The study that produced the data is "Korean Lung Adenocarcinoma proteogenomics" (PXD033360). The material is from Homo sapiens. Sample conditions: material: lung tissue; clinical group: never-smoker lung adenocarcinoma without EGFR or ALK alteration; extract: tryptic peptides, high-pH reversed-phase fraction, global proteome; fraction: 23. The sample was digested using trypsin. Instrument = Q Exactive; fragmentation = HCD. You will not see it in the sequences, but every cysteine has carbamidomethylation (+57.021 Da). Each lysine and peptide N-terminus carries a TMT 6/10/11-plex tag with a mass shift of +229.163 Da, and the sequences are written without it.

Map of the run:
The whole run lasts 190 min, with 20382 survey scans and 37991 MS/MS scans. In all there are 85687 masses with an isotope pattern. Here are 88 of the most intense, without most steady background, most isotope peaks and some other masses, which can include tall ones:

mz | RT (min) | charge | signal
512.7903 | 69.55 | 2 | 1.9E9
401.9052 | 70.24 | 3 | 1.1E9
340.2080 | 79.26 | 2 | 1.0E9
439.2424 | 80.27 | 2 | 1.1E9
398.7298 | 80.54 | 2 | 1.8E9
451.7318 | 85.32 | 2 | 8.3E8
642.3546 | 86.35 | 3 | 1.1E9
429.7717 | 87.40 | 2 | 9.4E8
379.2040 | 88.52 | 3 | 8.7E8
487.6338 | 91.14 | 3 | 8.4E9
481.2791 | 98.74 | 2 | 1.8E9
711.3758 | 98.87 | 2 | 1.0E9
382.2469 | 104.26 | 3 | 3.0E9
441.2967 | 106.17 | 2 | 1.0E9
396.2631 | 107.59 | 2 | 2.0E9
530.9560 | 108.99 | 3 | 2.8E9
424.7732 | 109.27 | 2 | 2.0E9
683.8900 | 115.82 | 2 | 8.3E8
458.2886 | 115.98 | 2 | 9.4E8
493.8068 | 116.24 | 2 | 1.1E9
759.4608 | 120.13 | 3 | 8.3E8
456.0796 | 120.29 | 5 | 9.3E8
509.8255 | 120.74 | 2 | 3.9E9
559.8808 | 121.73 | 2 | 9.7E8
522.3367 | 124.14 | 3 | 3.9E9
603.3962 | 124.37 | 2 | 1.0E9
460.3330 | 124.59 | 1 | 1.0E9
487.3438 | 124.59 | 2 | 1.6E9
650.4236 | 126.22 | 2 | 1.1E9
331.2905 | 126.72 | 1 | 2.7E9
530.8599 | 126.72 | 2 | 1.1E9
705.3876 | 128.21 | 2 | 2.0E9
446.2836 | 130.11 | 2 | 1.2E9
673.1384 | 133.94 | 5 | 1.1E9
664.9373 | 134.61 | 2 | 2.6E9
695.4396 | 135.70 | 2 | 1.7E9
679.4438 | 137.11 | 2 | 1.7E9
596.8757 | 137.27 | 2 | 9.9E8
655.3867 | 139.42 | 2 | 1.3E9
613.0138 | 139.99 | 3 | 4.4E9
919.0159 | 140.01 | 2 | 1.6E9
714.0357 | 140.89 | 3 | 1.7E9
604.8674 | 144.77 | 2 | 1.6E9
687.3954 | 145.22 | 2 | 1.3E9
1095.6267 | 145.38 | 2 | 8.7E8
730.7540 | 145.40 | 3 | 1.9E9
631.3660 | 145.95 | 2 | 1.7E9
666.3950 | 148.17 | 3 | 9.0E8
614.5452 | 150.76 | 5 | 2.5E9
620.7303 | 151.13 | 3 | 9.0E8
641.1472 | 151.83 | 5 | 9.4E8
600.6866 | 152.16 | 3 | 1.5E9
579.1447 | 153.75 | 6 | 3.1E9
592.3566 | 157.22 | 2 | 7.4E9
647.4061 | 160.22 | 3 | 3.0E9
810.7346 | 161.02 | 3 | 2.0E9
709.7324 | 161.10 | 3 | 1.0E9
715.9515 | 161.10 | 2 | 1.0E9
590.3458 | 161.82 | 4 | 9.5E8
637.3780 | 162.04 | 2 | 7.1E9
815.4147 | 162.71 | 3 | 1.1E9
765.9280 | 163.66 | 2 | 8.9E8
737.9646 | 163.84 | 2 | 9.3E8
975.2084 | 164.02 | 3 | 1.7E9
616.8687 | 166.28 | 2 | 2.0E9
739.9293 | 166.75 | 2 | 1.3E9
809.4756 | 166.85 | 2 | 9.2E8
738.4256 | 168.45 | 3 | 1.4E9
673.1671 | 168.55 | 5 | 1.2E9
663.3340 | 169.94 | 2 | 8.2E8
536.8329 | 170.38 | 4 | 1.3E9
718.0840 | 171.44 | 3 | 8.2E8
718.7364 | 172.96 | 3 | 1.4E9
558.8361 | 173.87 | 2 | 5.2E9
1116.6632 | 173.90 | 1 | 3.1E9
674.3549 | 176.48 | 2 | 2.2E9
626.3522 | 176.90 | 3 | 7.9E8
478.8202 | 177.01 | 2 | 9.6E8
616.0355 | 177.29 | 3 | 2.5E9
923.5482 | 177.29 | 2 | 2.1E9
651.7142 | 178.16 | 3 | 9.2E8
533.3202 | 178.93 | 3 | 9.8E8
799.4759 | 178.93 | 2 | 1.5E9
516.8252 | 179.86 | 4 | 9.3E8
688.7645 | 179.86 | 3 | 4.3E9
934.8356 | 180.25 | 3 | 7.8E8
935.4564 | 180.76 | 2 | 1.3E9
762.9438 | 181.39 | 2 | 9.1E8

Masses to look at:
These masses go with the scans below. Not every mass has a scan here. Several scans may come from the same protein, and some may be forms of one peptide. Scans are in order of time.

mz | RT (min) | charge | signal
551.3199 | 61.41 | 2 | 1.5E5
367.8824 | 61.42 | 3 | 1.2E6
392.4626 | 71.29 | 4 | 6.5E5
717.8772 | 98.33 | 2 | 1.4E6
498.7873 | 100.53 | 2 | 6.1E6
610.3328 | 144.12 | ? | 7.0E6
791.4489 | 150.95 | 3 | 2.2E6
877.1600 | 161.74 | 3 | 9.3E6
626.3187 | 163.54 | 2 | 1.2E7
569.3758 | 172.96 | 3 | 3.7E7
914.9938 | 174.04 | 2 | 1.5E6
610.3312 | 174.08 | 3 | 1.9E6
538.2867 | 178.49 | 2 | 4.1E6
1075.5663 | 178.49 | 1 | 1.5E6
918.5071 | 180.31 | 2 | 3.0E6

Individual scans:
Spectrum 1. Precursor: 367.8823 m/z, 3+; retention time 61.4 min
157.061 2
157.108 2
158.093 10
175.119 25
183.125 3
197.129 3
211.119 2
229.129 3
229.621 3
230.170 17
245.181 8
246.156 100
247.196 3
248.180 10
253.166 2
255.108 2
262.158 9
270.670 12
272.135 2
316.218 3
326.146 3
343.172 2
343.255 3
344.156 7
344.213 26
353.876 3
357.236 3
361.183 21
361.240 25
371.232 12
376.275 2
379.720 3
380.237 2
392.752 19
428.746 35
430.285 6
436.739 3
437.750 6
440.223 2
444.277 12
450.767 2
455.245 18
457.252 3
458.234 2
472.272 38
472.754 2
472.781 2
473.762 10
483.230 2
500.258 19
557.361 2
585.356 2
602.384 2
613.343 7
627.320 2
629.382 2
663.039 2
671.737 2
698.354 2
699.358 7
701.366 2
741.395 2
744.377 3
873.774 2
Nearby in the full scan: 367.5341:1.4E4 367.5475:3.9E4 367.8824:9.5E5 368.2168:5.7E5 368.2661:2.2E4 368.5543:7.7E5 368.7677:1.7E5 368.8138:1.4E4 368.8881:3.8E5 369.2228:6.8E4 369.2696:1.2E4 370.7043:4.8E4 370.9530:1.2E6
Proposed peptide: NQIRDAR, probability 99%
Source protein: Guanine nucleotide-binding protein G(I)/G(S)/G(T) subunit beta-2 (GNB2, P62879) (or a close relative)
Peaks accounted for:
175.119	y1
246.156	y2
361.183	y3
379.720	y6 2+
344.213	b1
472.272	b2
585.356	b3
371.232	b4 2+
428.746	b5 2+
157.108	y1-H2O
158.093	y1-NH3
229.129	y2-NH3
343.172	y3-H2O
344.156	y3-NH3
500.258	y4-NH3
613.343	y5-NH3
741.395	y6-NH3
455.245	b2-NH3
316.218	a1
444.277	a2
557.361	a3
272.135	internal RD
230.170	intact tag

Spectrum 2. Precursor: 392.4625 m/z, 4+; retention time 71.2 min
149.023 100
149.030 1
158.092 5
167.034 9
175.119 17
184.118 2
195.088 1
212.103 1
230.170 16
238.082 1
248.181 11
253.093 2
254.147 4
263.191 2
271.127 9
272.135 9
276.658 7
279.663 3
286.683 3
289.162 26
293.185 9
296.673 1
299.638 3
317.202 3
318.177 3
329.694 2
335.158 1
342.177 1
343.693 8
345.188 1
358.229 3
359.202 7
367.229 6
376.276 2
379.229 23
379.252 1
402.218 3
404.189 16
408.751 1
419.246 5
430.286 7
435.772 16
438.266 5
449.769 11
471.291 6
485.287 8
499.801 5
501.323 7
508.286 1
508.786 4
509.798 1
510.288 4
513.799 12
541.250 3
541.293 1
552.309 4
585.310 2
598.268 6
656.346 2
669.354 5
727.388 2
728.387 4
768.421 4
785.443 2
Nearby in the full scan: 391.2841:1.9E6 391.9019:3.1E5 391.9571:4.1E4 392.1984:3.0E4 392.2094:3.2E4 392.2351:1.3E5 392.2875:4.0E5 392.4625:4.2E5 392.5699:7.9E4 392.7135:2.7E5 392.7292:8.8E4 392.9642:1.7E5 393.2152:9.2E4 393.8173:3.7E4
Proposed peptide: GDRAGVLAGHDNR, probability 99%
Source protein: Guanine nucleotide-binding protein G(I)/G(S)/G(T) subunit beta-2 (GNB2, P62879) (or a close relative)
Peaks accounted for:
175.119	y1
289.162	y2
404.189	y3
541.250	y4
271.127	y4 2+
598.268	y5
299.638	y5 2+
335.158	y6 2+
402.218	b2
279.663	b3 2+
343.693	b5 2+
785.443	b6
449.769	b7 2+
485.287	b8 2+
513.799	b9 2+
158.092	y1-NH3
272.135	y2-NH3
541.293	b3-NH3
669.354	b5-NH3
768.421	b6-NH3
230.170	intact tag

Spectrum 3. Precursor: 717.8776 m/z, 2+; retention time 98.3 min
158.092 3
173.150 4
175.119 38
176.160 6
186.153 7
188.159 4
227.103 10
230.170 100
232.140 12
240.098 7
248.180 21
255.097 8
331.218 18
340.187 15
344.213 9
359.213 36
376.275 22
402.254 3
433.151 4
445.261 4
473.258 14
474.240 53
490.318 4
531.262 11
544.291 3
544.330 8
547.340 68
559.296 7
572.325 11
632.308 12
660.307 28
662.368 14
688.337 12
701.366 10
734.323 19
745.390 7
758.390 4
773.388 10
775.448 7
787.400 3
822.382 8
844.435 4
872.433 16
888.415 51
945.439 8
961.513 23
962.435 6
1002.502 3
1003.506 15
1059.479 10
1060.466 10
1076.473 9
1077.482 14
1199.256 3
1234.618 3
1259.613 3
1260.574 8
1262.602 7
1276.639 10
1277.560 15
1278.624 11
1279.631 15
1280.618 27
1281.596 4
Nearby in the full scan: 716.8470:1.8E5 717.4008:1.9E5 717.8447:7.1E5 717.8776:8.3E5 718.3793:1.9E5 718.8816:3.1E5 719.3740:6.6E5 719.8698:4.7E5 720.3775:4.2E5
Proposed peptide: EDGEIDGNK, probability 99%
Source protein: Nucleolin (NCL, P19338)
Peaks accounted for:
376.275	y1
490.318	y2
547.340	y3
662.368	y4
775.448	y5
961.513	y7
359.213	b1
474.240	b2
531.262	b3
660.307	b4
773.388	b5
888.415	b6
945.439	b7
1059.479	b8
331.218	a1
632.308	a4
745.390	a5
230.170	intact tag

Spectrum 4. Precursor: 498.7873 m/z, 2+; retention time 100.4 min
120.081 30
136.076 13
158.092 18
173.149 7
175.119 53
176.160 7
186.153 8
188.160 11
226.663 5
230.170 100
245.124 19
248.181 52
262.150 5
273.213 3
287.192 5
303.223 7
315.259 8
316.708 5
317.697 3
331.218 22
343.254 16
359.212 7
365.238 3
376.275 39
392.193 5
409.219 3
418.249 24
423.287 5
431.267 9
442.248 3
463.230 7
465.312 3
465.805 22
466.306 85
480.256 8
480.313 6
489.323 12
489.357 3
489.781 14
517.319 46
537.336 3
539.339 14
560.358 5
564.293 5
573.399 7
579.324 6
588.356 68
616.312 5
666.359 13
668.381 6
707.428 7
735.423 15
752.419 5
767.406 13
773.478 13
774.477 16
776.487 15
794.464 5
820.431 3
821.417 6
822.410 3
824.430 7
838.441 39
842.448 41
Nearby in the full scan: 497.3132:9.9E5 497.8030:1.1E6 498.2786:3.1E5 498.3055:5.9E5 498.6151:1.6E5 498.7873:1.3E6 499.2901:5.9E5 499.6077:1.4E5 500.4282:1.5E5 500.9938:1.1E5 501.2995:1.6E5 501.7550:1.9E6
Proposed peptide: TSVAFSR, probability 99%
Source protein: Guanine nucleotide-binding protein G(I)/G(S)/G(T) subunit beta-2 (GNB2, P62879)
Peaks accounted for:
175.119	y1
262.150	y2
409.219	y3
480.256	y4
579.324	y5
666.359	y6
331.218	b1
418.249	b2
517.319	b3
588.356	b4
735.423	b5
158.092	y1-NH3
245.124	y2-NH3
392.193	y3-NH3
463.230	y4-NH3
303.223	a1
489.323	a3
560.358	a4
707.428	a5
489.781	prec-H2O 2+
120.081	immonium F
230.170	intact tag

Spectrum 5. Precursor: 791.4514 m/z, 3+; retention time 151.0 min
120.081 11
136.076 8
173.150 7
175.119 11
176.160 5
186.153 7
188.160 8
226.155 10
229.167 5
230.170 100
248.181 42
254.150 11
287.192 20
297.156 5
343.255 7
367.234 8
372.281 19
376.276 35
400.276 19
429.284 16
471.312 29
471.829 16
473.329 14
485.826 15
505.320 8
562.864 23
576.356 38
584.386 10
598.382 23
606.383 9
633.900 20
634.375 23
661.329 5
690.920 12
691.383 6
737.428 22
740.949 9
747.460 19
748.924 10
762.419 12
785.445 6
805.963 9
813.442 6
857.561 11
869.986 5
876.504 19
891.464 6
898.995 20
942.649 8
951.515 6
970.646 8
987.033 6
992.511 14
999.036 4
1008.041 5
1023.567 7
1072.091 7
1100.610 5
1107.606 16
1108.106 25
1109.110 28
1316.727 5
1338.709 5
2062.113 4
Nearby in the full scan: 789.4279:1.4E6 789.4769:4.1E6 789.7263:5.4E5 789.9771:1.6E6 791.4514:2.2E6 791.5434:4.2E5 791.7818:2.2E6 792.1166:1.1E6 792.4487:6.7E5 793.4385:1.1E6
Proposed peptide: GIAYIEFKTEADAEK, probability 99%
Source protein: Nucleolin (NCL, P19338)
Peaks accounted for:
376.276	y1
505.320	y2
576.356	y3
691.383	y4
762.419	y5
891.464	y6
992.511	y7
748.924	y9 2+
813.442	y10 2+
869.986	y11 2+
951.515	y12 2+
987.033	y13 2+
287.192	b1
400.276	b2
471.312	b3
634.375	b4
747.460	b5
876.504	b6
1023.567	b7
690.920	b8 2+
805.963	b10 2+
898.995	b12 2+
999.036	b14 2+
372.281	a2
606.383	a4
785.445	prec-H2O 3+
120.081	immonium F
136.076	immonium Y
230.170	intact tag

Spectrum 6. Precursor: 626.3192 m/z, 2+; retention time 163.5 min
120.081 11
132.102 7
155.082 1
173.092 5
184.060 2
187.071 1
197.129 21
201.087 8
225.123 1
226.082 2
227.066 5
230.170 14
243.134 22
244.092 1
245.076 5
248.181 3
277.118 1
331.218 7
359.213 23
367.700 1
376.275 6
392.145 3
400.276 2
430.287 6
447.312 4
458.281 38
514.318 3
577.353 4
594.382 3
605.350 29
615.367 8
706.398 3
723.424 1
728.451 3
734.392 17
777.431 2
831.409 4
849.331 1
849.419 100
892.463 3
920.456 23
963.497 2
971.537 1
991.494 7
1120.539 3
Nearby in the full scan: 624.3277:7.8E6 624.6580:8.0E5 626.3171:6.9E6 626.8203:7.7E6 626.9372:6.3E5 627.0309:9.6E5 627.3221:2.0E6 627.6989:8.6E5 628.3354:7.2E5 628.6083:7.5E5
Proposed peptide: EVFEDAAEI, probability 99%
Source protein: Nucleolin (NCL, P19338)
Peaks accounted for:
132.102	y1
359.213	b1
458.281	b2
605.350	b3
734.392	b4
849.419	b5
920.456	b6
991.494	b7
1120.539	b8
243.134	y2-H2O
831.409	b5-H2O
331.218	a1
430.287	a2
577.353	a3
706.398	a4
892.463	a6
963.497	a7
173.092	internal AE-CO
187.071	internal DA
201.087	internal AE
227.066	internal ED-H2O
245.076	internal ED
277.118	internal FE
392.145	internal FED
120.081	immonium F
230.170	intact tag

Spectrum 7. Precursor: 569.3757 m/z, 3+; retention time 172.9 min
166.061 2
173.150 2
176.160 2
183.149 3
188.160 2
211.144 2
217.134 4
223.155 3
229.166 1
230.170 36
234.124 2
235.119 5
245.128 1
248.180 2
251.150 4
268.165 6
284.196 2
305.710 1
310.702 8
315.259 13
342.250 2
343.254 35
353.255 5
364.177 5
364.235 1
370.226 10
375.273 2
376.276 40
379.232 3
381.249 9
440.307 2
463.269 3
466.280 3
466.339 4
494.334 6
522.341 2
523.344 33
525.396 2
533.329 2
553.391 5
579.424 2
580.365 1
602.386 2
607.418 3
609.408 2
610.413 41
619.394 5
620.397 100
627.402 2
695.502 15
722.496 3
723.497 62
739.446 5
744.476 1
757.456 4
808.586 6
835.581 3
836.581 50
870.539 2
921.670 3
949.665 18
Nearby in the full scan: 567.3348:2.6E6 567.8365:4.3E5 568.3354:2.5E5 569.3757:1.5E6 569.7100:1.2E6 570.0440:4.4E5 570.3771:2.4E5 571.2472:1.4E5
Proposed peptide: LPLGLLLHPFK, probability 99%
Source protein: Protein transport protein Sec24A (SEC24A, O95486)
Peaks accounted for:
376.276	y1
523.344	y2
620.397	y3
310.702	y3 2+
757.456	y4
379.232	y4 2+
870.539	y5
343.254	b1
440.307	b2
553.391	b3
610.413	b4
723.497	b5
836.581	b6
949.665	b7
602.386	y3-H2O
739.446	y4-H2O
315.259	a1
525.396	a3
695.502	a5
808.586	a6
921.670	a7
183.149	internal PL-CO
211.144	internal PL
217.134	internal PF-CO
223.155	internal LH-CO
235.119	internal HP
245.128	internal PF
251.150	internal LH
268.165	internal PLG
284.196	internal LGL
364.235	internal LLH
381.249	internal PLGL
494.334	internal PLGLL
607.418	internal PLGLLL
230.170	intact tag

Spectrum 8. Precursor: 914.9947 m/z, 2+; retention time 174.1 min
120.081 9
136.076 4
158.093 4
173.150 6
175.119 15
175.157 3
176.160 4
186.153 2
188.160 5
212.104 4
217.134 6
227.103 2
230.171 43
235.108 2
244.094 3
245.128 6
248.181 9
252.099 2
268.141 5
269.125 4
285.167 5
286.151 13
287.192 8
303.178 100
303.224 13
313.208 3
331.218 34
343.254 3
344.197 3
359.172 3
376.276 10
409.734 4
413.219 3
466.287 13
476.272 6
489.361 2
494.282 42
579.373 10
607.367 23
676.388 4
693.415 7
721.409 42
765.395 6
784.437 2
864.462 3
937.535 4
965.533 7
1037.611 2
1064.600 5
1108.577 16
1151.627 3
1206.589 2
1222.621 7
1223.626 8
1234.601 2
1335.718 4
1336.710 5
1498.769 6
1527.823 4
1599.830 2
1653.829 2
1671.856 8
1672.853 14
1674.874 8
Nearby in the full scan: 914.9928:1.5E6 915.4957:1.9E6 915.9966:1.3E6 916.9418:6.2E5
Proposed peptide: TYINPFVSFLDQR, probability 55%; TYINPFVSFIDQR, probability 40%
Mass alone cannot separate the I and L versions.
Source protein: Protein transport protein Sec24A (SEC24A, O95486) (or a close relative)
Fragments explained for the first candidate:
175.119	y1
303.178	y2
765.395	y6
864.462	y7
1108.577	y9
1222.621	y10
1335.718	y11
1498.769	y12
331.218	b1
494.282	b2
607.367	b3
721.409	b4
965.533	b6
1064.600	b7
1151.627	b8
158.093	y1-NH3
285.167	y2-H2O
286.151	y2-NH3
476.272	b2-H2O
303.224	a1
466.287	a2
579.373	a3
693.415	a4
937.535	a6
212.104	internal NP
217.134	internal PF-CO
235.108	internal SF
244.094	internal DQ
245.128	internal PF
344.197	internal PFV
359.172	internal NPF
120.081	immonium F
136.076	immonium Y
230.171	intact tag
1223.626	y10 isotope
1336.710	y11 isotope

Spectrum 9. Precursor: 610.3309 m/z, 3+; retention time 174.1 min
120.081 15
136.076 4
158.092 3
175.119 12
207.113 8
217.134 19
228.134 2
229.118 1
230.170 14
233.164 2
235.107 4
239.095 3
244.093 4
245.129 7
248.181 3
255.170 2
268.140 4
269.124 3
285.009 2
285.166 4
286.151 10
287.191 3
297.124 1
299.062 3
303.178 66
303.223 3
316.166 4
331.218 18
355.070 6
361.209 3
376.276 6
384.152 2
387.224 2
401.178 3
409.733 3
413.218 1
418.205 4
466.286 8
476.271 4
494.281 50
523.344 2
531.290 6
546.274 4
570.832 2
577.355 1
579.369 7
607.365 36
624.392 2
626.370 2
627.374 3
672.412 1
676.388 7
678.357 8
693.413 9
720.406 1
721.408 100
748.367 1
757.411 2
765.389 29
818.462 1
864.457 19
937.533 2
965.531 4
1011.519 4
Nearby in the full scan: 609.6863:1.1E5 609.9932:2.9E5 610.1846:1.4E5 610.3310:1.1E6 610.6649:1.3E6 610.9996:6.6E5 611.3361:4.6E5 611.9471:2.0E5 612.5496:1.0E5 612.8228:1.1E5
Proposed peptide: TYINPFVSFLDQR, probability 55%; TYINPFVSFIDQR, probability 40%
Mass alone cannot separate the I and L versions.
Source protein: Protein transport protein Sec24A (SEC24A, O95486) (or a close relative)
Fragments explained for the first candidate:
175.119	y1
303.178	y2
418.205	y3
531.290	y4
678.357	y5
765.389	y6
864.457	y7
1011.519	y8
331.218	b1
494.281	b2
607.365	b3
721.408	b4
818.462	b5
965.531	b6
158.092	y1-NH3
285.166	y2-H2O
286.151	y2-NH3
401.178	y3-NH3
748.367	y6-NH3
546.274	y9-NH3 2+
476.271	b2-H2O
303.223	a1
466.286	a2
579.369	a3
693.413	a4
937.533	a6
207.113	internal SF-CO
217.134	internal PF-CO
228.134	internal IN
229.118	internal LD
235.107	internal SF
244.093	internal DQ
245.129	internal PF
120.081	immonium F
136.076	immonium Y
230.170	intact tag

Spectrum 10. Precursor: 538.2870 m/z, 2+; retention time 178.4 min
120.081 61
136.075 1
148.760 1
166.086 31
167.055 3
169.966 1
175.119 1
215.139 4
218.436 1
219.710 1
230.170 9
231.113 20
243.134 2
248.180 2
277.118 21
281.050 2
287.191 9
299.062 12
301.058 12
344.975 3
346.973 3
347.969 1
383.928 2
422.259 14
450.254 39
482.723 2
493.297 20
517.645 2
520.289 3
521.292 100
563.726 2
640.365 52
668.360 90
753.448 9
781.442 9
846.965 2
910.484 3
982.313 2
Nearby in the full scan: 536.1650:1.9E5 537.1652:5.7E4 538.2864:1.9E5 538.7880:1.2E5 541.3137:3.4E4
Proposed peptide: GYAFIEF, probability 98%
Source protein: Nucleolin (NCL, P19338)
Peaks accounted for:
166.086	y1
287.191	b1
450.254	b2
521.292	b3
668.360	b4
781.442	b5
910.484	b6
277.118	y2-H2O
422.259	a2
493.297	a3
640.365	a4
753.448	a5
215.139	internal IE-CO
243.134	internal IE
120.081	immonium F
136.075	immonium Y
230.170	intact tag

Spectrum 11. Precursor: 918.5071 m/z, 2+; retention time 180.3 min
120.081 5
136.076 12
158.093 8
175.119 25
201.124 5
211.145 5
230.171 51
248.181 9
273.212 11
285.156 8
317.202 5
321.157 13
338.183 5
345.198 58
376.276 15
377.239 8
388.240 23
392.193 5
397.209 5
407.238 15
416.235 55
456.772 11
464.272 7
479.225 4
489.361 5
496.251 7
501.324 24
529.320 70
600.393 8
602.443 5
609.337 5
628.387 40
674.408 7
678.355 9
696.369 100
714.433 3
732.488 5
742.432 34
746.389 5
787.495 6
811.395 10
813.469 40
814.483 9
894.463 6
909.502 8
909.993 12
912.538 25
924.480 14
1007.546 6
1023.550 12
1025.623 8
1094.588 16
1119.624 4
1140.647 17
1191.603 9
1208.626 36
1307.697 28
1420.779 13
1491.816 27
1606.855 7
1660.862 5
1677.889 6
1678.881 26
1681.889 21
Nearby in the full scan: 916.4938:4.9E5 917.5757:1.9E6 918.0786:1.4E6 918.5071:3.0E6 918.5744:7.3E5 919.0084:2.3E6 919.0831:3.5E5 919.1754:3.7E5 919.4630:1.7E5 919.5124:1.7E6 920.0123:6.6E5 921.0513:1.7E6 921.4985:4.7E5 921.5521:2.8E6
Proposed peptide: DALVNAVIDSLSAYR, probability 99%
Source protein: Protein transport protein Sec24A (SEC24A, O95486)
Peaks accounted for:
175.119	y1
338.183	y2
496.251	y4
609.337	y5
696.369	y6
811.395	y7
924.480	y8
1023.550	y9
1094.588	y10
1208.626	y11
1307.697	y12
1420.779	y13
1491.816	y14
345.198	b1
416.235	b2
529.320	b3
628.387	b4
742.432	b5
813.469	b6
912.538	b7
1025.623	b8
1140.647	b9
158.093	y1-NH3
321.157	y2-NH3
392.193	y3-NH3
479.225	y4-NH3
678.355	y6-H2O
1191.603	y11-NH3
317.202	a1
388.240	a2
501.324	a3
600.393	a4
714.433	a5
909.502	prec-H2O 2+
909.993	prec-NH3 2+
201.124	internal SL
285.156	internal VNA
136.076	immonium Y
230.171	intact tag

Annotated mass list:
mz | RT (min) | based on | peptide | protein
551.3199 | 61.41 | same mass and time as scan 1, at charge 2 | NQIRDAR | GNB2 (or a close relative)
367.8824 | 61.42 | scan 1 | NQIRDAR | GNB2 (or a close relative)
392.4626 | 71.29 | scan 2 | GDRAGVLAGHDNR | GNB2 (or a close relative)
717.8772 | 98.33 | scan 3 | EDGEIDGNK | NCL
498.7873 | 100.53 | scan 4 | TSVAFSR | GNB2
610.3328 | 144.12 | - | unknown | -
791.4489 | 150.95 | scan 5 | GIAYIEFKTEADAEK | NCL
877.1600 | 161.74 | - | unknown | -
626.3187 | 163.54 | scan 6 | EVFEDAAEI | NCL
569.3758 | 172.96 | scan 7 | LPLGLLLHPFK | SEC24A
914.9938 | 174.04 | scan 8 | TYINPFVSFLDQR (I or L uncertain) | SEC24A (or a close relative)
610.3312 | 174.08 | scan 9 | TYINPFVSFLDQR (I or L uncertain) | SEC24A (or a close relative)
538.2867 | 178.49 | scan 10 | GYAFIEF | NCL
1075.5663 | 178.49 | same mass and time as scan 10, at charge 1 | GYAFIEF | NCL
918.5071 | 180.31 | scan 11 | DALVNAVIDSLSAYR | SEC24A

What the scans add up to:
- Scans 1, 2 and 4: 3 peptides of Guanine nucleotide-binding protein G(I)/G(S)/G(T) subunit beta-2 (GNB2, P62879). These scans cover residues 16-22, 274-280 and 302-314 of its 340 residues. 2 of the peptides could also come from a close relative.
- Scans 3, 5, 6 and 10: 4 peptides of Nucleolin (NCL, P19338). These scans cover residues 411-419, 430-444, 524-530 and 631-639 of its 710 residues.
- Scans 7, 8, 9 and 11: 3 peptides of Protein transport protein Sec24A (SEC24A, O95486). These scans cover residues 405-415, 436-448 and 865-879 of its 1093 residues. 1 of the peptides could also come from a close relative.